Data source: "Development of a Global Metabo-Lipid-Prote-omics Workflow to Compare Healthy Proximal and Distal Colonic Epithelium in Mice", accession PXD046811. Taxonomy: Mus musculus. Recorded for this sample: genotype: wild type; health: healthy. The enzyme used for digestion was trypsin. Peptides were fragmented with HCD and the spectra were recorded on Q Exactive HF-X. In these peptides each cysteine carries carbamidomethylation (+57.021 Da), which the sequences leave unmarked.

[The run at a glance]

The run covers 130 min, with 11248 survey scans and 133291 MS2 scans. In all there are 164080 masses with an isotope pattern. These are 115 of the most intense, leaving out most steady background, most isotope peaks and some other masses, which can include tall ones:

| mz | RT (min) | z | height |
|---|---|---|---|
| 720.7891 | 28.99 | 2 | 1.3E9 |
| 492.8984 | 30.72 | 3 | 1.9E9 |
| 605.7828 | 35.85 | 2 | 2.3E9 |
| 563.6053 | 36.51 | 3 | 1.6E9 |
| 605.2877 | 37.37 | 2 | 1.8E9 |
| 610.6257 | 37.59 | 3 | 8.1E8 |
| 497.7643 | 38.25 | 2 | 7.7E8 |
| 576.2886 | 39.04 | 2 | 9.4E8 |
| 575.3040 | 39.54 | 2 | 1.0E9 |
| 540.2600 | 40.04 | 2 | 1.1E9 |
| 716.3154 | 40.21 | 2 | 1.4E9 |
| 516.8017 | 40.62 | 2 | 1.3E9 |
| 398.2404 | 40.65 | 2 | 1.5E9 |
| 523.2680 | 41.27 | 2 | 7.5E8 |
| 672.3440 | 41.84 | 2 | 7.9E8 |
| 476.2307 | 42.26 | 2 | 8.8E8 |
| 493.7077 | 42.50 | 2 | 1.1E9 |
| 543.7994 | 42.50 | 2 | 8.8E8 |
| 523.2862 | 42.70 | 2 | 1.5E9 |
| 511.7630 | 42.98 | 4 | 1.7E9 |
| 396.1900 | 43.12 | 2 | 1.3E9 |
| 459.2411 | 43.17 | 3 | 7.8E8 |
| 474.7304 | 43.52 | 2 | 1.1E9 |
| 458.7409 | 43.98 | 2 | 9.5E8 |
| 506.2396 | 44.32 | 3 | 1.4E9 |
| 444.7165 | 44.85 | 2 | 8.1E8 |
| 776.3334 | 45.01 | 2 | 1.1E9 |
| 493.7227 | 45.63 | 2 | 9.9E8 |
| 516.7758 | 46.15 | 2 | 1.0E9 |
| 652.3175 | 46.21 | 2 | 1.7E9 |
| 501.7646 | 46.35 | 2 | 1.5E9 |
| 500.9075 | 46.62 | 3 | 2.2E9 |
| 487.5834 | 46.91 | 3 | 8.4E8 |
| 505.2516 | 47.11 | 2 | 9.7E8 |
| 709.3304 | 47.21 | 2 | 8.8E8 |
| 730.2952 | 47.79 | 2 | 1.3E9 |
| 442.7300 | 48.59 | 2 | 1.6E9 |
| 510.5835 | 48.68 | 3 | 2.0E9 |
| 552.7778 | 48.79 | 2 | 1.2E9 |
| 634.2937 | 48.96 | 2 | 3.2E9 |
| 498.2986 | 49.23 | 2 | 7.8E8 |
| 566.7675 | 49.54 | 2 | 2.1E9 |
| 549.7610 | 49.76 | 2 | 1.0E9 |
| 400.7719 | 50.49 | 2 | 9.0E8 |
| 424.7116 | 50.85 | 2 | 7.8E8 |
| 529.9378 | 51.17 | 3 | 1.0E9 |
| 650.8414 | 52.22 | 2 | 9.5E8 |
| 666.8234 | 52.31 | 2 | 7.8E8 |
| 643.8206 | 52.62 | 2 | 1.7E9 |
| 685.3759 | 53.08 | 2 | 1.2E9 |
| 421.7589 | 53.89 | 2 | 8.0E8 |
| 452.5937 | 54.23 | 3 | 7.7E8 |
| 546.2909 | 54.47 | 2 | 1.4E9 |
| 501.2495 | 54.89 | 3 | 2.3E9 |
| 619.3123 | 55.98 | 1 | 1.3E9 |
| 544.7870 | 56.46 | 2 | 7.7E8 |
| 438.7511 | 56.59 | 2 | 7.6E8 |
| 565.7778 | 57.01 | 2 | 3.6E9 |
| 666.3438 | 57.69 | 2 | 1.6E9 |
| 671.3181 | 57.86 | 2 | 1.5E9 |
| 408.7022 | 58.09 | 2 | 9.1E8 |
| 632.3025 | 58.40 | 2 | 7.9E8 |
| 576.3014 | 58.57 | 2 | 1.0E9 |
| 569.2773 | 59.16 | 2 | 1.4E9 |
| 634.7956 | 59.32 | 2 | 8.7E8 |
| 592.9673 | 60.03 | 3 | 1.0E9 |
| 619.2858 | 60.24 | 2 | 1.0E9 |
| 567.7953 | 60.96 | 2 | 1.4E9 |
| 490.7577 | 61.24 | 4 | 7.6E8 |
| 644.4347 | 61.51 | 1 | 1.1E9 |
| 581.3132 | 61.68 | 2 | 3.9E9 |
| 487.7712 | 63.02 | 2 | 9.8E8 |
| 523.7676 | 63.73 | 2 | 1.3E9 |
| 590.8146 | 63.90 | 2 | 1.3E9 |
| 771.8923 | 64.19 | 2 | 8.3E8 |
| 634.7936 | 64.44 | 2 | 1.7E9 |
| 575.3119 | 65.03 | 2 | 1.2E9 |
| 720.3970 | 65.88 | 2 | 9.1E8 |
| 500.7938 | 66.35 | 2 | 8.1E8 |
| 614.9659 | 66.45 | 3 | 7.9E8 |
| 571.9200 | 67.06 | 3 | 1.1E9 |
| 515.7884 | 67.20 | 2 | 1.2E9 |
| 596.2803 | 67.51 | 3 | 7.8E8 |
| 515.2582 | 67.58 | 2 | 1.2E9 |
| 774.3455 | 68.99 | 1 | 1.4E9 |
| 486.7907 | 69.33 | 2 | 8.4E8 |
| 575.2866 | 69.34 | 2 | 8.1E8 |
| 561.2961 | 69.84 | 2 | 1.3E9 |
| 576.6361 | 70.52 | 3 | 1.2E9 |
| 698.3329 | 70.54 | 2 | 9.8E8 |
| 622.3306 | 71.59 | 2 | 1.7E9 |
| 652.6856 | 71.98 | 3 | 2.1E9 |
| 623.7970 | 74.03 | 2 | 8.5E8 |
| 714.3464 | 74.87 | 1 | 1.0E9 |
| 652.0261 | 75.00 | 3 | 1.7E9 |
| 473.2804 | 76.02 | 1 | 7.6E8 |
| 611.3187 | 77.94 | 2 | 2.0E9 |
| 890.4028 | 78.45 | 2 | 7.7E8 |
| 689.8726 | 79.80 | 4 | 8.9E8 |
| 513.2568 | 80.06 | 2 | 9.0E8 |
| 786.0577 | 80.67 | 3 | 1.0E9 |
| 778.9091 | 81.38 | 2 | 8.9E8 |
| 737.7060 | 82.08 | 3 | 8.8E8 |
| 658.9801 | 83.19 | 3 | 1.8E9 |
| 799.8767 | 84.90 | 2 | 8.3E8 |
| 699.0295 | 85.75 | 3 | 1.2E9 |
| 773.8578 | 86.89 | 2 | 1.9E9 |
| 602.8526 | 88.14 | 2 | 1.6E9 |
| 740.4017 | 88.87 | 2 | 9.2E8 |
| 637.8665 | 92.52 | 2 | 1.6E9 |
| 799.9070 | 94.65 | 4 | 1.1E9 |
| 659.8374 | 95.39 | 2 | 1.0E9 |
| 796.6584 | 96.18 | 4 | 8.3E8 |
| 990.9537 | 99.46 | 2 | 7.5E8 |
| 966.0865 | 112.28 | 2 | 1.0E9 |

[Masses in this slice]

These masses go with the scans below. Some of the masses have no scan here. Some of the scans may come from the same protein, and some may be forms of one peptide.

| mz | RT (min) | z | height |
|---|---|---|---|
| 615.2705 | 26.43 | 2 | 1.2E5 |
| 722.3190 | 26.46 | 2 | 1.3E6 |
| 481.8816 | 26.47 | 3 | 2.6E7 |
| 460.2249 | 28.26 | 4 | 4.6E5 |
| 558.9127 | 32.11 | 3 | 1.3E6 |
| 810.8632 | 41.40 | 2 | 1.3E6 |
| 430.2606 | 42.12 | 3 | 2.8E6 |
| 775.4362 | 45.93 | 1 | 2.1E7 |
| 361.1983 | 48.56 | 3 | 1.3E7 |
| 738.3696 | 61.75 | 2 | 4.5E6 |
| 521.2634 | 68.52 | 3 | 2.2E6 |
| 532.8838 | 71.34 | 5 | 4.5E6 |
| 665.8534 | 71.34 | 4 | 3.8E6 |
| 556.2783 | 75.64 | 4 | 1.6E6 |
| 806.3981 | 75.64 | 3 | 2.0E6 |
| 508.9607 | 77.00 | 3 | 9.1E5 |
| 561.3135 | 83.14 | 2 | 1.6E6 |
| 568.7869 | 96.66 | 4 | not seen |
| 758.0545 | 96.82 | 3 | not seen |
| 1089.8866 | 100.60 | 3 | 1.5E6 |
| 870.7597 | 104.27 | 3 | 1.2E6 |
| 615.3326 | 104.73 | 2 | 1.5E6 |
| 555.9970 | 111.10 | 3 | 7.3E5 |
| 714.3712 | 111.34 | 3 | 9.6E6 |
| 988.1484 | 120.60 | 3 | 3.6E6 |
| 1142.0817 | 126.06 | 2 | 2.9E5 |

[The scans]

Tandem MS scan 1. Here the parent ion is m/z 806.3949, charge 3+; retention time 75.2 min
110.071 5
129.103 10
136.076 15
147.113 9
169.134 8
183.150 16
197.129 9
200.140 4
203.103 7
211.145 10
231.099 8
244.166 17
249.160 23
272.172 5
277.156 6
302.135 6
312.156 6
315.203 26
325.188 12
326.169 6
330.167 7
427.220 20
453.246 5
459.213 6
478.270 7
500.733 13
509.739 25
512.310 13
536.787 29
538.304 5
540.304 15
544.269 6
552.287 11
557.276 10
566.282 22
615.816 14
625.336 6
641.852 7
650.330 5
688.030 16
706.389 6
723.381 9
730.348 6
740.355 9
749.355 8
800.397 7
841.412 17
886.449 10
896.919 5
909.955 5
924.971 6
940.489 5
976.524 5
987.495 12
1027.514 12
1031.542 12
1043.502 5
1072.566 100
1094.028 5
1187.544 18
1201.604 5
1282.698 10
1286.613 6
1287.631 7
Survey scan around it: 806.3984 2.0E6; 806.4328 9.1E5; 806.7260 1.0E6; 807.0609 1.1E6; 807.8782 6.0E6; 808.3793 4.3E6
Explained peaks: 110.071 (imm. H), 129.103 (y1-H2O), 136.076 (imm. Y), 147.113 (y1), 200.140 (y2-H2O), 203.103 (a2), 231.099 (b2), 302.135 (b3), 315.203 (y3), 459.213 (b8^2+), 478.270 (y4), 500.733 (b9-H2O^2+), 509.739 (b9^2+), 557.276 (b10-H2O^2+), 566.282 (b10^2+), 615.816 (b11^2+), 625.336 (y5), 730.348 (b13-H2O^2+), 800.397 (p-H2O^3+), 841.412 (y7), 896.919 (b16^2+), 940.489 (y8), 1027.514 (y9), 1187.544 (y10), 1286.613 (y11)
Top hit: TEALNHHNTLVCSVTDFYPAK
Certainty: high
Protein: H-2 class II histocompatibility antigen, A beta chain (H2-Ab1, P14483) (or a close relative)
Apparently also in the isolation window: LTDPIPTTETSIAPR [z=2] - 272.172 (y2), 330.167 (b3), 427.220 (b4), 540.304 (b5), 1072.566 (y10), 1282.698 (y12)

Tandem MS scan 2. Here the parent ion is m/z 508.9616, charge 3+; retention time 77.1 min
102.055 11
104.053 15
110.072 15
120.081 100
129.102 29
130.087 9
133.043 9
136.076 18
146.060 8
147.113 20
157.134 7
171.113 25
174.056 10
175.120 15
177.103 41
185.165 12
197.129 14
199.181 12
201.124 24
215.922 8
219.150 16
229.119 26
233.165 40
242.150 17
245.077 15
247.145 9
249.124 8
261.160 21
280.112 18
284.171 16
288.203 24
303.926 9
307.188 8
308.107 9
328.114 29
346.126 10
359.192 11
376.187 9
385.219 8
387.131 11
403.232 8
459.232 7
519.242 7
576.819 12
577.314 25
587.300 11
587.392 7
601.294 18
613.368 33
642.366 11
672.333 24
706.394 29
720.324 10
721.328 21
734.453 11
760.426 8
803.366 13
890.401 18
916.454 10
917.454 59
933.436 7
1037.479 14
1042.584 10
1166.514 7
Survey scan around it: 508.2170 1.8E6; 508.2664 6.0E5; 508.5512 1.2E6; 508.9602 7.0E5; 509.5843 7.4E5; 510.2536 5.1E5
Explained peaks: 110.072 (imm. H), 120.081 (imm. F), 171.113 (b2), 175.120 (y1), 242.150 (b3), 288.203 (y2), 576.819 (y10-H2O^2+), 577.314 (y10-NH3^2+), 587.392 (y5), 642.366 (y11^2+), 706.394 (y13^2+), 734.453 (y6), 1042.584 (y9)
Top hit: LGALQGNHFTVVLR
Certainty: high
Protein: Pseudouridylate synthase 7 homolog (Pus7, Q91VU7)

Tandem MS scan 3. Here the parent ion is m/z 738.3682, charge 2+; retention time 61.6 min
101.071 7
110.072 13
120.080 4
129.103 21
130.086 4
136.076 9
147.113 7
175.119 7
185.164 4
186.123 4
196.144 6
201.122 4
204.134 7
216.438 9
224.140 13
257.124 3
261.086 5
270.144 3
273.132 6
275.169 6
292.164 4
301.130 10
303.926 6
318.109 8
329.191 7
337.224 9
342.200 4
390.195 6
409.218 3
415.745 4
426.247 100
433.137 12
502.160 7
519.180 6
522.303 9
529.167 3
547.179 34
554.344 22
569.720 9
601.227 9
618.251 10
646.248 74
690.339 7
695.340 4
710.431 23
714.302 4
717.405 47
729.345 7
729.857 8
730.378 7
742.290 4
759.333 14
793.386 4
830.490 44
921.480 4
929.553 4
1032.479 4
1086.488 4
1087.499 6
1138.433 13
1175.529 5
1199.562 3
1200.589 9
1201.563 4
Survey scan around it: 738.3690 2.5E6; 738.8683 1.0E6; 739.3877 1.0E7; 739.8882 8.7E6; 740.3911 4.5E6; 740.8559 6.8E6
Explained peaks: 136.076 (imm. Y), 175.119 (y1), 261.086 (b2), 292.164 (internal YK), 318.109 (b3), 329.191 (y3), 409.218 (y4-NH3), 415.745 (y7^2+), 426.247 (y4), 433.137 (b4), 522.303 (y9^2+), 529.167 (b5-H2O), 547.179 (b5), 554.344 (y5), 618.251 (a6), 646.248 (b6), 717.405 (y6), 729.857 (p-NH3^2+), 759.333 (b7), 830.490 (y7), 929.553 (y8), 1032.479 (b9-H2O)
Top hit: YN(-17.03)GDNVIYKPPGR
Certainty: medium
Protein: Endoplasmic reticulum resident protein 44 (Erp44, Q9D1Q6), if the peptide is right

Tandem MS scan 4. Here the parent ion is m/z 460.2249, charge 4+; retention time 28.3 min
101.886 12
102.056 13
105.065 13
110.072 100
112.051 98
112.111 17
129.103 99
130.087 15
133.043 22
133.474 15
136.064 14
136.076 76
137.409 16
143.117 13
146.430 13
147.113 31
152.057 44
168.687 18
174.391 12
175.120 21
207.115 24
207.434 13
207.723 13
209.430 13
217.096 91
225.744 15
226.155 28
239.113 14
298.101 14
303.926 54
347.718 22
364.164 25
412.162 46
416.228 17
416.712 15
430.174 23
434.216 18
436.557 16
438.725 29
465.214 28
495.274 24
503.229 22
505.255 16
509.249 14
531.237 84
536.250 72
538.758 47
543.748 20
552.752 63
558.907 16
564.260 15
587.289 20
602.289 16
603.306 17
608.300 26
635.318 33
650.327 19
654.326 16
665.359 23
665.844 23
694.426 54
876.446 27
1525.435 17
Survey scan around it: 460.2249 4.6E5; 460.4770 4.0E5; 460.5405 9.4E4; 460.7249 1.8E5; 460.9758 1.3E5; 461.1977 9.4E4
Explained peaks: 110.072 (imm. H), 129.103 (y1-H2O), 130.087 (y1-NH3), 133.043 (imm. C(cam)), 136.064 (b2-NH3^2+), 147.113 (y1), 364.164 (y3), 436.557 (y12^3+), 465.214 (y4), 531.237 (b4), 536.250 (y5), 543.748 (b9-H2O^2+), 552.752 (b9^2+), 602.289 (b10^2+), 635.318 (y6), 654.326 (y12^2+)
Top hit: MRQDPTHTHVVATCGK
Certainty: fairly high
Protein: WD repeat-containing protein 74 (Wdr74, Q8VCG3)

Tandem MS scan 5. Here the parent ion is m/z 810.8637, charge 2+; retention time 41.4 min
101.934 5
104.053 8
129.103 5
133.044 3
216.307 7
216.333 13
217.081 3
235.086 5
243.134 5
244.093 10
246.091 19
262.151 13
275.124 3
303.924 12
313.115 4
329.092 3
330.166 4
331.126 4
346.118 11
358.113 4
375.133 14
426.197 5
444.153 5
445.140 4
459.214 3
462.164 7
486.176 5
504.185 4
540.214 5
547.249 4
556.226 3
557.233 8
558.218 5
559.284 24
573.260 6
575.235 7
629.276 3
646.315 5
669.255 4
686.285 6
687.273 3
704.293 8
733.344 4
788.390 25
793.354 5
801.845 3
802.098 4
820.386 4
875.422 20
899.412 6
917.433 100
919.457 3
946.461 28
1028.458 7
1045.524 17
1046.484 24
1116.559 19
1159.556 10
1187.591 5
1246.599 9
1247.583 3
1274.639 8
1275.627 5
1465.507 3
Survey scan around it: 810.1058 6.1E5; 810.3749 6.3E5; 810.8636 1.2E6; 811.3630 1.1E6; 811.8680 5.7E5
Explained peaks: 104.053 (imm. M), 129.103 (y1-H2O), 217.081 (internal ES), 243.134 (internal LE), 244.093 (internal NE), 246.091 (b2), 313.115 (internal NES-H2O), 330.166 (internal ESL), 331.126 (internal NES), 358.113 (b3-NH3), 375.133 (b3), 444.153 (b4-H2O), 445.140 (b4-NH3), 459.214 (y10^2+), 462.164 (b4), 557.233 (b5-H2O), 558.218 (b5-NH3), 559.284 (y6), 646.315 (y7), 686.285 (b6-H2O), 687.273 (b6-NH3), 704.293 (b6), 733.344 (y8), 801.845 (p-H2O^2+), 820.386 (y9), 899.412 (y10-H2O), 917.433 (y10), 1028.458 (y11-H2O), 1046.484 (y11), 1159.556 (y12), 1246.599 (y13)
Top hit: MNESLEPSSSPGSNGK
Certainty: high
Protein: Ras-related protein Rab-3D (Rab3d, P35276)

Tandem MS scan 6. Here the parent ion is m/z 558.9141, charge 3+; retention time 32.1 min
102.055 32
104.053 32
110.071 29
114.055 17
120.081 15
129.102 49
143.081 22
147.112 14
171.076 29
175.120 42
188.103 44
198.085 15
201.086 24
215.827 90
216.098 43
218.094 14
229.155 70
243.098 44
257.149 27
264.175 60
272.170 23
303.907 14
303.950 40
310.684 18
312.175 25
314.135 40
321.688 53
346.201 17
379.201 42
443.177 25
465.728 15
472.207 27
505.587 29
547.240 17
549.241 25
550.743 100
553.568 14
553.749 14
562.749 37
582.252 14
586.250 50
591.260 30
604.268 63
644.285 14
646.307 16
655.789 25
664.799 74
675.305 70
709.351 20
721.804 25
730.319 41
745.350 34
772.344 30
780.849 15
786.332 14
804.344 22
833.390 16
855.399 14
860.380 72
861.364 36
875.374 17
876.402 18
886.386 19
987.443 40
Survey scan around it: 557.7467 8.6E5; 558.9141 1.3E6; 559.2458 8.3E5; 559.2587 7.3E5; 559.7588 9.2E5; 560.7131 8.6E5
Explained peaks: 104.053 (imm. M), 110.071 (imm. H), 120.081 (imm. F), 175.120 (y1), 188.103 (a2), 198.085 (b2-H2O), 216.098 (b2), 472.207 (y3), 553.749 (y9-H2O^2+), 562.749 (y9^2+), 582.252 (y10-H2O^2+), 586.250 (y4), 591.260 (y10^2+), 655.789 (y11-H2O^2+), 664.799 (y11^2+), 721.804 (y12-NH3^2+), 730.319 (y12^2+), 772.344 (y6), 780.849 (y13^2+), 886.386 (y7), 987.443 (y8)
Top hit: NTMFGHTNSVNHCR
Certainty: high
Protein: Apoptotic protease-activating factor 1 (Apaf1, O88879)

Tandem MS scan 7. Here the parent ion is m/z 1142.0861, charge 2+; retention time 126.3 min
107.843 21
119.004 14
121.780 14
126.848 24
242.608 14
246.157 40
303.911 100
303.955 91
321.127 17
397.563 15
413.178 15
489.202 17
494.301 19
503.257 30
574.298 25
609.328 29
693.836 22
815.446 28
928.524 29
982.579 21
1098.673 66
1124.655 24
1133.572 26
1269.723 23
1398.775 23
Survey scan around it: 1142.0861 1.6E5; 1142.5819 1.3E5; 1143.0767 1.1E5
Explained peaks: 246.157 (y2), 489.202 (b4), 503.257 (y5), 574.298 (y6), 815.446 (y8), 928.524 (y9), 1133.572 (p-NH3^2+), 1269.723 (y12), 1398.775 (y13)
Top hit: FPEDGPELEEVLIQLAAADAR
Certainty: fairly high
Protein: Dipeptidyl peptidase 3 (Dpp3, Q99KK7)

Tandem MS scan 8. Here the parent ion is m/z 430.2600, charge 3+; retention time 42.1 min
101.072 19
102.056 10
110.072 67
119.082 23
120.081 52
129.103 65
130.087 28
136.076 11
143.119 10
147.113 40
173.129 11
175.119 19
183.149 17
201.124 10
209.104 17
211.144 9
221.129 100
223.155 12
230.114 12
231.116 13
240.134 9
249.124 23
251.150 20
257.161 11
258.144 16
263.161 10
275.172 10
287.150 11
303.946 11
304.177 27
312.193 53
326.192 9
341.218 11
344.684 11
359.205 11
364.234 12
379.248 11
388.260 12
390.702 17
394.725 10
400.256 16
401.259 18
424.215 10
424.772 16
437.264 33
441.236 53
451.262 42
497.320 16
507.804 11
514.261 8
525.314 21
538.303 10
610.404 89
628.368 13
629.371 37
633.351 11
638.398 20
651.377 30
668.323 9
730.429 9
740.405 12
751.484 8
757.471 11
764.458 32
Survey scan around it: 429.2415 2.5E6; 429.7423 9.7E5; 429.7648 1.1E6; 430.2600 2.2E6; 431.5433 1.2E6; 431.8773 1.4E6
Explained peaks: 101.072 (imm. Q), 110.072 (imm. H), 120.081 (imm. F), 129.103 (y1-H2O), 130.087 (y1-NH3), 147.113 (y1), 257.161 (y2-H2O), 258.144 (y2-NH3), 263.161 (y4^2+), 275.172 (y2), 287.150 (b2-NH3), 304.177 (b2), 326.192 (b5^2+), 364.234 (internal LLH), 388.260 (y3), 424.772 (y7^2+), 441.236 (b3), 451.262 (b7^2+), 507.804 (b8^2+), 525.314 (y4), 638.398 (y5), 651.377 (b5), 751.484 (y6), 764.458 (b6)
Top hit: FRHPLLHIQK
Certainty: high
Protein: Endoplasmic reticulum resident protein 44 (Erp44, Q9D1Q6)
Apparently also in the isolation window: TFLRPPK [z=2] - 249.124 (b2), 341.218 (y3), 497.320 (y4), 610.404 (y5), 757.471 (y6)

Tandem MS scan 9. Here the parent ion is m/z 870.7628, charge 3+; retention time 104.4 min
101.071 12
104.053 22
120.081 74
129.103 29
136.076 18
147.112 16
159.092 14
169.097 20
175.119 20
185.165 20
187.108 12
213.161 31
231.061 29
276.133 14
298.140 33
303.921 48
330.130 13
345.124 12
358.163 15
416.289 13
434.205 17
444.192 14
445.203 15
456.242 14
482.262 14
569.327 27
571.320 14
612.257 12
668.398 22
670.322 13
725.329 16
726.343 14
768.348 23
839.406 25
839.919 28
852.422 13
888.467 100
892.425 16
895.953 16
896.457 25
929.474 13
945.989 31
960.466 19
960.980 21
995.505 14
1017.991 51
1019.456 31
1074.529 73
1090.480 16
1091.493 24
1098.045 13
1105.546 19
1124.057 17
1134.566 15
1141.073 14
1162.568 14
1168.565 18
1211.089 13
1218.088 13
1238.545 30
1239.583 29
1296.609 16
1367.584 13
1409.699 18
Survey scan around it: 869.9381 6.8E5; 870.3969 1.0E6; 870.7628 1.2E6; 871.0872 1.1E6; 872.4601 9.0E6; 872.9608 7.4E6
Explained peaks: 101.071 (imm. Q), 120.081 (imm. F), 129.103 (y1-H2O), 147.112 (y1), 231.061 (b2), 330.130 (b3), 456.242 (internal VLQD), 670.322 (y6), 888.467 (y17^2+), 945.989 (y18^2+), 995.505 (y19^2+), 1141.073 (y22^2+), 1168.565 (y11), 1296.609 (y12), 1409.699 (y13)
Top hit: DDVSGFVDPGLVLQDAQALHEAGEK
Certainty: fairly high
Protein: Annexin A8 (Anxa8, O35640)

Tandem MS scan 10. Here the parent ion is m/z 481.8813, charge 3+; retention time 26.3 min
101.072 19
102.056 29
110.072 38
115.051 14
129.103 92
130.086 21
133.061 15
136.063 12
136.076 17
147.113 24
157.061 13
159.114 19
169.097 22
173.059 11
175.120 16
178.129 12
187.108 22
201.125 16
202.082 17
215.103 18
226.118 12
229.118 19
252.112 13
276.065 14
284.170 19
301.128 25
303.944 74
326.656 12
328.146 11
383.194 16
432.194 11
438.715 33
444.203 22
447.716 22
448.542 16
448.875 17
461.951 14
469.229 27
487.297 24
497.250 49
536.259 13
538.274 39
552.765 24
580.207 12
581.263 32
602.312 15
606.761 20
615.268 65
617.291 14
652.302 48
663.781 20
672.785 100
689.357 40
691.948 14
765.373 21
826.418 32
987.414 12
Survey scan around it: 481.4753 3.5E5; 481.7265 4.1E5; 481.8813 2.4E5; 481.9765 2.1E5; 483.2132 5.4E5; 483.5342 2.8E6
Explained peaks: 101.072 (imm. Q), 110.072 (imm. H), 175.120 (y1), 187.108 (a2), 215.103 (b2), 469.229 (y8-NH3^2+), 487.297 (y4), 606.761 (y10-NH3^2+), 615.268 (y10^2+), 663.781 (y11-H2O^2+), 672.785 (y11^2+), 689.357 (y6), 826.418 (y7)
Top hit: VDCDQHSDIAQR
Certainty: high
Protein: Endoplasmic reticulum resident protein 44 (Erp44, Q9D1Q6)

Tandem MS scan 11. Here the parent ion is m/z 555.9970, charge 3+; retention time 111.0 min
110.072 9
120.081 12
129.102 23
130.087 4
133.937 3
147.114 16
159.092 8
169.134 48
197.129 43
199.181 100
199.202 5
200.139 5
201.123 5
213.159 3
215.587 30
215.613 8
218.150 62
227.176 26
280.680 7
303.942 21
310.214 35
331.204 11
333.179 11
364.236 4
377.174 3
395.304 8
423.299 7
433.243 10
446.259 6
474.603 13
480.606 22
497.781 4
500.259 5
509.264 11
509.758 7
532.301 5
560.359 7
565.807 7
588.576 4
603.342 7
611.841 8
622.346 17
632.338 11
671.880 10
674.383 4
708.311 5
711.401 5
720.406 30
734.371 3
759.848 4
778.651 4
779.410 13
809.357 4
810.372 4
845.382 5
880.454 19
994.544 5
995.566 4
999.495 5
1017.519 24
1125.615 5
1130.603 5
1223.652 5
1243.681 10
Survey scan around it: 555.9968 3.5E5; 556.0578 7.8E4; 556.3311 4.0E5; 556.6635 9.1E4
Explained peaks: 110.072 (imm. H), 120.081 (imm. F), 129.102 (y1-H2O), 130.087 (y1-NH3), 147.114 (y1), 159.092 (imm. W), 169.134 (internal PV-CO), 197.129 (internal PV), 199.181 (a2), 200.139 (y2-H2O), 201.123 (y2-NH3), 213.159 (internal VL), 218.150 (y2), 227.176 (b2), 310.214 (internal LPV), 333.179 (y3), 364.236 (internal LIH), 395.304 (a4), 423.299 (b4), 446.259 (y4), 480.606 (y12^3+), 500.259 (y8-H2O^2+), 509.264 (y8^2+), 560.359 (internal PVLIH), 565.807 (y9^2+), 622.346 (y10^2+), 632.338 (y5), 671.880 (y11^2+), 711.401 (y12-H2O^2+), 720.406 (y12^2+), 779.410 (y6), 880.454 (y7), 999.495 (y8-H2O), 1017.519 (y8), 1130.603 (y9), 1243.681 (y10)
Top hit: LLPVLIHTFWIDAK
Certainty: high
Protein: Metaxin-1 (Mtx1, P47802)

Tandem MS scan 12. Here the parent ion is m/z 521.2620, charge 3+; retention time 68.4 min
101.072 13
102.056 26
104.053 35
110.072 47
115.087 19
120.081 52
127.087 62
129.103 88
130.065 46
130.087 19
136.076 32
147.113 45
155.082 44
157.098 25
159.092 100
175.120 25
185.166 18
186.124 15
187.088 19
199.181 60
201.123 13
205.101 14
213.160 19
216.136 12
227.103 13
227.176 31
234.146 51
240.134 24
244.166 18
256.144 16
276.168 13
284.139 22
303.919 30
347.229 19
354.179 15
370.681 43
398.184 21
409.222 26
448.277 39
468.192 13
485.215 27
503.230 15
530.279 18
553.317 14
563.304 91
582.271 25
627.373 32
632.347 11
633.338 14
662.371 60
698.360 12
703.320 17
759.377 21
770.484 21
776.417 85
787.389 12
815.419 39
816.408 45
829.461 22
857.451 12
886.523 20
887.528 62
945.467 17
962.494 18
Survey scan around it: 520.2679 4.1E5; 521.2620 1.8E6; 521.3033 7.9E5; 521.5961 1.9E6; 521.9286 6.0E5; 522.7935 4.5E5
Explained peaks: 102.056 (a1), 104.053 (imm. M), 129.103 (y1-H2O), 130.087 (y1-NH3), 147.113 (y1), 159.092 (imm. W), 216.136 (y2-H2O), 234.146 (y2), 240.134 (b2-H2O), 347.229 (y3), 354.179 (b3-H2O), 398.184 (internal PWN), 448.277 (y4), 485.215 (b4-H2O), 503.230 (b4), 530.279 (y9^2+), 563.304 (y5), 582.271 (b5-H2O), 662.371 (y6), 776.417 (y7), 945.467 (y8-NH3), 962.494 (y8)
Top hit: EKNMPWNVDTLSK
Certainty: high
Protein: Hsp90 co-chaperone Cdc37 (Cdc37, Q61081)

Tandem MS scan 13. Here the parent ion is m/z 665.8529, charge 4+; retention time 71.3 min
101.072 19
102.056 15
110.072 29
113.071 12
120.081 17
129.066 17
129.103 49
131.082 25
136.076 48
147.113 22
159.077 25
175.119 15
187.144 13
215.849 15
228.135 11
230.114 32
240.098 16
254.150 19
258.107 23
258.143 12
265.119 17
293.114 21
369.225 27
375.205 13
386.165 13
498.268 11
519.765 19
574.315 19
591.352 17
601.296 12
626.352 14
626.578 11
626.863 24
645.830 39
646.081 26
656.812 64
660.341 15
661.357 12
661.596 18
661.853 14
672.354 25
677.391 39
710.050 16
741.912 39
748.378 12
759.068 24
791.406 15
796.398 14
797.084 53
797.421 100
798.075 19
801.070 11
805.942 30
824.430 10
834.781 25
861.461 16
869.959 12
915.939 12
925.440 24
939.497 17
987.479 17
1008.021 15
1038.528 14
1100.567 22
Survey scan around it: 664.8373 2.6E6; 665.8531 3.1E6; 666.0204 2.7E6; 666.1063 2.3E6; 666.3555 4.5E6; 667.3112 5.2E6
Explained peaks: 101.072 (imm. Q), 110.072 (imm. H), 120.081 (imm. F), 129.103 (y1-H2O), 131.082 (a2), 147.113 (y1), 159.077 (b2), 254.150 (b3-H2O), 258.143 (y2-NH3), 375.205 (internal INF), 661.357 (p-H2O^4+), 661.596 (p-NH3^4+), 661.853 (p-NH3^4+ 13C), 672.354 (y16^3+), 710.050 (y17^3+), 759.068 (y18^3+), 797.084 (y19^3+), 797.421 (y19^3+ 13C), 834.781 (y20^3+), 939.497 (y15^2+), 1008.021 (y16^2+)
Top hit: GTINFLHADCDKFRHPLLHIQK
Certainty: fairly high
Protein: Endoplasmic reticulum resident protein 44 (Erp44, Q9D1Q6)
Apparently also in the isolation window: AGEQQETASLELLKEPPR [z=3] - 129.066 (b2), 175.119 (y1), 258.107 (b3), 369.225 (y3), 386.165 (b4), 498.268 (y4)

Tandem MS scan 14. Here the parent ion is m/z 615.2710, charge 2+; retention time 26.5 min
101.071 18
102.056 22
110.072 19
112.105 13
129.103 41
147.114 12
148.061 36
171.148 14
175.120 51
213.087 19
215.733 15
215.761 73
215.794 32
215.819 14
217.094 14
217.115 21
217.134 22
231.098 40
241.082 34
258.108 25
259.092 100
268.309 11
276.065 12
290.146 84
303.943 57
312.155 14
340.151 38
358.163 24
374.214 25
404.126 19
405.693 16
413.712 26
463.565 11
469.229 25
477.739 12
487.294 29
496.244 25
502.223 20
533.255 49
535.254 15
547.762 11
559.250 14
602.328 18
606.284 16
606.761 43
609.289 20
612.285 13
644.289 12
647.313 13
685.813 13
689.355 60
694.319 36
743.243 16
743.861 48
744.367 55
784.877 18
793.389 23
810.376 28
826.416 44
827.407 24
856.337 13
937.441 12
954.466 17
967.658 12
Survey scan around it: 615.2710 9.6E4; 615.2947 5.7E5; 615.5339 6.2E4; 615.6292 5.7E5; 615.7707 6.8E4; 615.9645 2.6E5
Relative to scan 10, this peptide measures about 214.09 Da lighter. Shared peaks include that scan's y1, y4, y6 and y7.
Explained peaks: 101.071 (imm. Q), 110.072 (imm. H), 175.120 (y1), 276.065 (b2), 374.214 (y3), 404.126 (b3), 413.712 (y7^2+), 469.229 (y8-NH3^2+), 477.739 (y8^2+), 487.294 (y4), 535.254 (y9^2+), 602.328 (y5), 606.761 (p-NH3^2+), 689.355 (y6), 743.243 (b6), 826.416 (y7), 856.337 (b7), 937.441 (y8-NH3), 954.466 (y8)
Top hit: CDQHSDIAQR
Certainty: high
Protein: Endoplasmic reticulum resident protein 44 (Erp44, Q9D1Q6)

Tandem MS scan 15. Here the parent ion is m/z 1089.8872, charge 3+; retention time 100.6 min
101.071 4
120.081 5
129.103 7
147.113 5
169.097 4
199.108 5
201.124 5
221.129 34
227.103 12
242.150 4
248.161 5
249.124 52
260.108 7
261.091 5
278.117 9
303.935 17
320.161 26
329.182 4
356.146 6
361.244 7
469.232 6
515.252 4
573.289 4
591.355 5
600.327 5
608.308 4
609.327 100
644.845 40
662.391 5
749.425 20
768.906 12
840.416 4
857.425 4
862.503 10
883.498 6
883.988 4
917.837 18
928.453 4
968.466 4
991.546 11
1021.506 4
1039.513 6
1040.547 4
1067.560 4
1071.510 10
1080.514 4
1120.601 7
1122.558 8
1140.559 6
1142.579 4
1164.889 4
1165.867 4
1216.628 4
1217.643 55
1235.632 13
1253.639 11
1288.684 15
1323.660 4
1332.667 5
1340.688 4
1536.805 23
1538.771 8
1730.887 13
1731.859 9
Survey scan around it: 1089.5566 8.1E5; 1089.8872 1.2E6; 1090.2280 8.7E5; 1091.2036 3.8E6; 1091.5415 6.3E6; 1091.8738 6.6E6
Explained peaks: nothing assigned
Top hit: no peptide assigned

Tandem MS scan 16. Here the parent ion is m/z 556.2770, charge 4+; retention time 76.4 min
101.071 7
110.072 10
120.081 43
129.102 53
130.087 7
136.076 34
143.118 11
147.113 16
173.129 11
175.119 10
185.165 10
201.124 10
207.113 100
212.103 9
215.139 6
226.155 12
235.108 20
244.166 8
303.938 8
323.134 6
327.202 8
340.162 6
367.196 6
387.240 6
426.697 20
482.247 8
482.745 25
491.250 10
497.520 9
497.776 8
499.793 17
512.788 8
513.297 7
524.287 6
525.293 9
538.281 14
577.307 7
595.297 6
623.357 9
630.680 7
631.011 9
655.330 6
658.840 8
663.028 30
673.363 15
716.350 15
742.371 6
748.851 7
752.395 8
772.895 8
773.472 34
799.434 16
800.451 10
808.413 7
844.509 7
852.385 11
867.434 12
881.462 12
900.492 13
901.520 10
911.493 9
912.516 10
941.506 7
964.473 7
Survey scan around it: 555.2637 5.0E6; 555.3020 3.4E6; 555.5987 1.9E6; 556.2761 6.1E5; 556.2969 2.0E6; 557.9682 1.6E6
Explained peaks: 101.071 (imm. Q), 110.072 (imm. H), 136.076 (imm. Y), 175.119 (y1), 512.788 (y9^2+), 577.307 (y10^2+), 658.840 (y11^2+), 716.350 (y12^2+), 772.895 (y13^2+), 808.413 (y14^2+)
Top hit: DSQLYALDYETLTRPHSGR
Certainty: fairly high
Protein: Small ribosomal subunit protein mS34 (Mrps34, Q9JIK9)

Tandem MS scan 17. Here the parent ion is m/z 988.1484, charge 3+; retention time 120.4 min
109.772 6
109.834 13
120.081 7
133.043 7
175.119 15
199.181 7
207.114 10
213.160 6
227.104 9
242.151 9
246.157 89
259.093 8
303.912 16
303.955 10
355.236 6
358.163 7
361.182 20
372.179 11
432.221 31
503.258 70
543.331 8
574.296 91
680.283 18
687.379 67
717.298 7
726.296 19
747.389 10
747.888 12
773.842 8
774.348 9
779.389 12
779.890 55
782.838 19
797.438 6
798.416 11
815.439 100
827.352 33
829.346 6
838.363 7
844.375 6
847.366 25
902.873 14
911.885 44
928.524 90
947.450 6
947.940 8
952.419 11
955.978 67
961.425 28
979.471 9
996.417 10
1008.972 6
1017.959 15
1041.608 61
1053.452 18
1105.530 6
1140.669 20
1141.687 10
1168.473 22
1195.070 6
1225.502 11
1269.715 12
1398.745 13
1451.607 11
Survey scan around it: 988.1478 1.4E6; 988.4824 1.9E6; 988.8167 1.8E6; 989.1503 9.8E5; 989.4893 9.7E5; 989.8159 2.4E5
Compared with scan 7, this peptide measures about 679.27 Da heavier. The peaks in common include scan 7's y2, y5, y6, y8, y9, y12 and y13. Shifted by that mass: that scan's b4 to 1168.473 (b9 here).
Explained peaks: 120.081 (imm. F), 133.043 (imm. C(cam)), 175.119 (y1), 207.114 (a2), 213.160 (internal VL), 227.104 (internal PE), 242.151 (internal IQ), 246.157 (y2), 259.093 (internal EE), 355.236 (internal LIQ), 358.163 (internal EEV), 361.182 (y3), 372.179 (internal ELE), 432.221 (y4), 503.258 (y5), 574.296 (y6), 680.283 (b5), 687.379 (y7), 717.298 (b12-H2O^2+), 726.296 (b12^2+), 773.842 (b13-H2O^2+), 774.348 (b13-H2O^2+ 13C), 782.838 (b13^2+), 797.438 (y8-H2O), 798.416 (y8-NH3), 815.439 (y8), 827.352 (b6), 838.363 (b14-H2O^2+), 847.366 (b14^2+), 902.873 (b15-H2O^2+), 911.885 (b15^2+), 928.524 (y9), 952.419 (b16-H2O^2+), 961.425 (b16^2+), 1017.959 (b17^2+), 1041.608 (y10), 1053.452 (b8), 1140.669 (y11), 1168.473 (b9), 1195.070 (b20^2+), 1225.502 (b10), 1269.715 (y12), 1398.745 (y13), 1451.607 (b12)
Top hit: SFCERFPEDGPELEEVLIQLAAADAR
Certainty: high
Protein: Dipeptidyl peptidase 3 (Dpp3, Q99KK7)

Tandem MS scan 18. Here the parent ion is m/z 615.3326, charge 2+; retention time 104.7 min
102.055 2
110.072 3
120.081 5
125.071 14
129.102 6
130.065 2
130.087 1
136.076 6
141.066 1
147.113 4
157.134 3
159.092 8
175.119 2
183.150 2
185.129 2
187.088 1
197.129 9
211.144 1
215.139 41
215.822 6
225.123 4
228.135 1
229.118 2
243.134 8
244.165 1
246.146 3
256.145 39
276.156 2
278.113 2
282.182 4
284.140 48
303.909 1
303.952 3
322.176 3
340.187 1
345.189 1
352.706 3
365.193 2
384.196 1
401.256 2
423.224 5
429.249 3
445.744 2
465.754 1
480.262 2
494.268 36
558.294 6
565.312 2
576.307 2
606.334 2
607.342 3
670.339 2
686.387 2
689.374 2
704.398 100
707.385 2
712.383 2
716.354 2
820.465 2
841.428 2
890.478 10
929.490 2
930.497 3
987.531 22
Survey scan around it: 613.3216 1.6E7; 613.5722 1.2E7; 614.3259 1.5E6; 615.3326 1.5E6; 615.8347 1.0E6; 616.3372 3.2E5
Explained peaks: 102.055 (a1), 120.081 (imm. F), 129.102 (y1-H2O), 130.087 (y1-NH3), 147.113 (y1), 157.134 (internal LA-CO), 159.092 (imm. W), 183.150 (internal LP-CO), 185.129 (internal LA), 211.144 (internal LP), 215.139 (a2), 225.123 (b2-H2O), 243.134 (b2), 256.145 (internal PW-CO), 276.156 (y2), 282.182 (internal PLA), 284.140 (internal PW), 322.176 (b3-H2O), 340.187 (b3), 352.706 (y6^2+), 423.224 (y3), 429.249 (internal PLAF), 445.744 (y7^2+), 558.294 (internal PLAFE), 565.312 (internal PWPLA), 607.342 (y5), 686.387 (y6-H2O), 704.398 (y6), 712.383 (internal PWPLAF), 890.478 (y7), 987.531 (y8)
Top hit: ELPWPLAFEK
Certainty: high
Protein: Dipeptidyl peptidase 3 (Dpp3, Q99KK7)

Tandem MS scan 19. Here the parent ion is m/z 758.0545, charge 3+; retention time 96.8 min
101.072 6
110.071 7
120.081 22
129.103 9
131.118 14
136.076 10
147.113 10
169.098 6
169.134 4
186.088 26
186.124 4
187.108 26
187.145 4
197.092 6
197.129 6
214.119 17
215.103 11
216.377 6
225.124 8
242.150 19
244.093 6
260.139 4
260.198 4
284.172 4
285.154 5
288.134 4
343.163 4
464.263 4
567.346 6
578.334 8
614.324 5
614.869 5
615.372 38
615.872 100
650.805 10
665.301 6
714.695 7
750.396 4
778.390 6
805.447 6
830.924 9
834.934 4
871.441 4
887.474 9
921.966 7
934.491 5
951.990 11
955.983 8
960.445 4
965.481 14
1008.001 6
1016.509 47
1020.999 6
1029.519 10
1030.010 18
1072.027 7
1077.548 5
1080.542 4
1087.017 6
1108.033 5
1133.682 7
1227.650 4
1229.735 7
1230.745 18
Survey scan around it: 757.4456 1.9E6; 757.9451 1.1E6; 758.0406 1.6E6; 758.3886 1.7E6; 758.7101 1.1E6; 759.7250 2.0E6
Explained peaks: 101.072 (imm. Q), 110.071 (imm. H), 120.081 (imm. F), 129.103 (y1-H2O), 147.113 (y1), 187.108 (a2), 197.092 (b2-H2O), 215.103 (b2), 284.172 (y2), 665.301 (y12^2+), 778.390 (y14^2+), 834.934 (y15^2+), 955.983 (y17^2+), 1020.999 (y18-NH3^2+), 1029.519 (y18^2+)
Top hit: DVFNQLLIHAAMTCTSSVHK
Certainty: medium
Protein: Tetratricopeptide repeat protein 38 (Ttc38, A3KMP2), if the peptide is right

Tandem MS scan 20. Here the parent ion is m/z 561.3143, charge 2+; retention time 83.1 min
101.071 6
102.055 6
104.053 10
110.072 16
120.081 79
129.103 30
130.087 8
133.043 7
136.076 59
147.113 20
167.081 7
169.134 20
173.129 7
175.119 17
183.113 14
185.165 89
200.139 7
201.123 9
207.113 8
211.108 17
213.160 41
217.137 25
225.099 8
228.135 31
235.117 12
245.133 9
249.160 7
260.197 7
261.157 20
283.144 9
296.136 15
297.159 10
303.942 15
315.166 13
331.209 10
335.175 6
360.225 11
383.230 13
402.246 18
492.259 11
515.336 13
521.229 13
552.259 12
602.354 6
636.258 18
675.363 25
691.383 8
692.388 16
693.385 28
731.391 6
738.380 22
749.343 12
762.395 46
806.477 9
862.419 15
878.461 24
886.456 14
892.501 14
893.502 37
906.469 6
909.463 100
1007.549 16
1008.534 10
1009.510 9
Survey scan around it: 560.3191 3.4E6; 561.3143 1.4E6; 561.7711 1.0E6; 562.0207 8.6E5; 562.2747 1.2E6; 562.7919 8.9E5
Explained peaks: 120.081 (imm. F), 133.043 (imm. C(cam)), 175.119 (y1), 185.165 (a2), 213.160 (b2), 228.135 (internal AGV), 331.209 (y3), 360.225 (b3), 402.246 (y4), 515.336 (y5), 675.363 (y6), 762.395 (y7), 909.463 (y8), 1008.534 (y9)
Top hit: LVFSCLAGVR
Certainty: fairly high
Protein: Thiosulfate sulfurtransferase/rhodanese-like domain-containing protein 3 (Tstd3, Q9D0B5)

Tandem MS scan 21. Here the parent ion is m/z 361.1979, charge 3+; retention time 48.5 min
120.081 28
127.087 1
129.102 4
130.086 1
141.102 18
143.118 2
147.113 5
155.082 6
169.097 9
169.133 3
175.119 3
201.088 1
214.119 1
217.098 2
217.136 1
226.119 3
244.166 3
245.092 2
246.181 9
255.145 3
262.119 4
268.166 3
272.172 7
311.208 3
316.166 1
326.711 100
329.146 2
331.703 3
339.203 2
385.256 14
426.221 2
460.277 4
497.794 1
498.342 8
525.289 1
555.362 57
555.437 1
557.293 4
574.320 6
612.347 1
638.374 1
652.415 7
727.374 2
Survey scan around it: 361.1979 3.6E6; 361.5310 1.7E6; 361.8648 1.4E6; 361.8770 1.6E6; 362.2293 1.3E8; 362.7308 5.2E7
Explained peaks: 129.102 (y1-H2O), 130.086 (y1-NH3), 147.113 (y1), 525.289 (b4), 557.293 (y4), 638.374 (b5)
Top hit: KHMKIHCK
Certainty: low
Protein: Zinc finger protein ZIC 5 (Zic5, Q7TQ40), if the peptide is right

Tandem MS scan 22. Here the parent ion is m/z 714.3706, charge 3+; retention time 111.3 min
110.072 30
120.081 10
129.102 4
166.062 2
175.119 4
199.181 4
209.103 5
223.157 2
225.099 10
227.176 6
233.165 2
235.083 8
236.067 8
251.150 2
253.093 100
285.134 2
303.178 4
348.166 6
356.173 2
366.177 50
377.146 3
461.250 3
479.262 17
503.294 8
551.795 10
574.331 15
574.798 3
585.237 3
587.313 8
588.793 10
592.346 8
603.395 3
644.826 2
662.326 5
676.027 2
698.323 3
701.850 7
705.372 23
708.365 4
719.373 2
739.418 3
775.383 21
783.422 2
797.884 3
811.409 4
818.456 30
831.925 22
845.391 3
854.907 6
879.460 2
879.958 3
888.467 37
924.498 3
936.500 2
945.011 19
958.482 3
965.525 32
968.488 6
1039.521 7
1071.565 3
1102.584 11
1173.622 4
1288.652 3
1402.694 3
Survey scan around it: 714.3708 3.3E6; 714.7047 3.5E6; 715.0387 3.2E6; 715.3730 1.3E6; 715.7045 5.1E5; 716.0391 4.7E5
Explained peaks: 110.072 (imm. H), 120.081 (imm. F), 175.119 (y1), 199.181 (internal IL-CO), 209.103 (internal AH), 223.157 (internal HI-CO), 225.099 (a2), 227.176 (internal IL), 235.083 (b2-H2O), 251.150 (internal HI), 253.093 (b2), 285.134 (internal HF), 303.178 (y3), 348.166 (b3-H2O), 356.173 (internal AHF), 366.177 (b3), 377.146 (internal FND), 461.250 (b4-H2O), 479.262 (b4), 503.294 (y5), 551.795 (y10^2+), 574.331 (y6), 587.313 (y11^2+), 588.793 (b10^2+), 592.346 (b5), 644.826 (y12^2+), 662.326 (b11^2+), 676.027 (y18^3+), 701.850 (y13^2+), 705.372 (y7), 708.365 (p-H2O^3+), 739.418 (b6), 775.383 (y14^2+), 818.456 (y8), 831.925 (y15^2+), 854.907 (b15-NH3^2+), 879.460 (y16-H2O^2+), 879.958 (y16-NH3^2+), 888.467 (y16^2+), 936.500 (y17-NH3^2+), 945.011 (y17^2+), 965.525 (y9), 968.488 (b8), 1039.521 (b9), 1102.584 (y10), 1173.622 (y11), 1288.652 (y12), 1402.694 (y13)
Top hit: DHILLFNDAHFLMASLGAR
Certainty: high
Protein: Tetratricopeptide repeat protein 38 (Ttc38, A3KMP2)

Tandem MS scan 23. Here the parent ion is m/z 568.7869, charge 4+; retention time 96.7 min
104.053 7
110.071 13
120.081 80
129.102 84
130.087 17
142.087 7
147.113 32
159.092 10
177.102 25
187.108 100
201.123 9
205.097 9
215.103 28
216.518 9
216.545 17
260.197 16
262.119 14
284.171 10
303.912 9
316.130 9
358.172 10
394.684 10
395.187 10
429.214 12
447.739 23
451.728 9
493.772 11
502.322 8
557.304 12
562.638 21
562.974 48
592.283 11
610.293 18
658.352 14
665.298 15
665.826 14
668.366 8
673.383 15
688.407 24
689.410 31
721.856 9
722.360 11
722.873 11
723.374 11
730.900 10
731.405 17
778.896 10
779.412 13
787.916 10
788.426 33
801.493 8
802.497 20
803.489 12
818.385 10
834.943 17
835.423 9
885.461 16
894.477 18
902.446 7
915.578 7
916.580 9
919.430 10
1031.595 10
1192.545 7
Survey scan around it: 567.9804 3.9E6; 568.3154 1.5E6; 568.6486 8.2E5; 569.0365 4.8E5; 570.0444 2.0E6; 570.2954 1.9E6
Explained peaks: 104.053 (imm. M), 110.071 (imm. H), 120.081 (imm. F), 129.102 (y1-H2O), 130.087 (y1-NH3), 147.113 (y1), 187.108 (a2), 215.103 (b2), 284.171 (y2), 557.304 (y5), 658.352 (y6), 818.385 (y7), 919.430 (y8), 1192.545 (y11)
Top hit: DVFNQLLIHAAMTCTSSVHK
Certainty: high
Protein: Tetratricopeptide repeat protein 38 (Ttc38, A3KMP2)

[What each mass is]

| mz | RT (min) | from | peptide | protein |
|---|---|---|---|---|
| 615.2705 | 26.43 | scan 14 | CDQHSDIAQR | Erp44 |
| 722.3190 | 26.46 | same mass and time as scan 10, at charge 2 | VDCDQHSDIAQR | Erp44 |
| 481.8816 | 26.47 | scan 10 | VDCDQHSDIAQR | Erp44 |
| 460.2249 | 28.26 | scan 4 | MRQDPTHTHVVATCGK | Wdr74 |
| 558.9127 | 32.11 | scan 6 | NTMFGHTNSVNHCR | Apaf1 |
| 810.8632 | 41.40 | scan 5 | MNESLEPSSSPGSNGK | Rab3d |
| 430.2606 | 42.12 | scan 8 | FRHPLLHIQK | Erp44 |
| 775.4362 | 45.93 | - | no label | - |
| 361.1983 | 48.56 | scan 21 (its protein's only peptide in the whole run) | KHMKIHCK (uncertain) | Zic5, if the peptide is right (rests on one peptide) |
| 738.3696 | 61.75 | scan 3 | YN(-17.03)GDNVIYKPPGR (uncertain) | Erp44, if the peptide is right |
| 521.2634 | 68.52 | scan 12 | EKNMPWNVDTLSK | Cdc37 |
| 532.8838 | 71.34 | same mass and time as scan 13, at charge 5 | GTINFLHADCDKFRHPLLHIQK | Erp44 |
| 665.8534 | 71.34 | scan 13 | GTINFLHADCDKFRHPLLHIQK | Erp44 |
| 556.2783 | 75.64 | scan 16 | DSQLYALDYETLTRPHSGR | Mrps34 |
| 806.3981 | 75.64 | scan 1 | TEALNHHNTLVCSVTDFYPAK | H2-Ab1 (or a close relative) |
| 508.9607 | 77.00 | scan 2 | LGALQGNHFTVVLR | Pus7 |
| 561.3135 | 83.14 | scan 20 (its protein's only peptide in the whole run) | LVFSCLAGVR | Tstd3 (rests on one peptide) |
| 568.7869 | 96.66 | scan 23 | DVFNQLLIHAAMTCTSSVHK | Ttc38 |
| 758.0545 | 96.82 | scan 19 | DVFNQLLIHAAMTCTSSVHK (uncertain) | Ttc38, if the peptide is right |
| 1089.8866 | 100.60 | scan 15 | no label | - |
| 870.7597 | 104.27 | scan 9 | DDVSGFVDPGLVLQDAQALHEAGEK | Anxa8 |
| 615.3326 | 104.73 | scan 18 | ELPWPLAFEK | Dpp3 |
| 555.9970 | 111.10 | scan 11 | LLPVLIHTFWIDAK | Mtx1 |
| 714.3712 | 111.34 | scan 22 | DHILLFNDAHFLMASLGAR | Ttc38 |
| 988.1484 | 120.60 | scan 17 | SFCERFPEDGPELEEVLIQLAAADAR | Dpp3 |
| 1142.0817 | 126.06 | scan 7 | FPEDGPELEEVLIQLAAADAR | Dpp3 |

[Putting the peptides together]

- Scans 7, 17 and 18: 3 peptides of Dipeptidyl peptidase 3 (Dpp3, Q99KK7). These scans cover residues 356-365 and 699-724 of its 738 residues.
- Scans 8, 10, 13 and 14: 4 peptides of Endoplasmic reticulum resident protein 44 (Erp44, Q9D1Q6). These scans cover residues 90-101 and 292-313 of its 406 residues. Scan 3 may belong here too.
- Scans 22 and 23: 2 peptides of Tetratricopeptide repeat protein 38 (Ttc38, A3KMP2). These scans cover residues 322-340 and 412-431 of its 465 residues. Scan 19 may belong here too.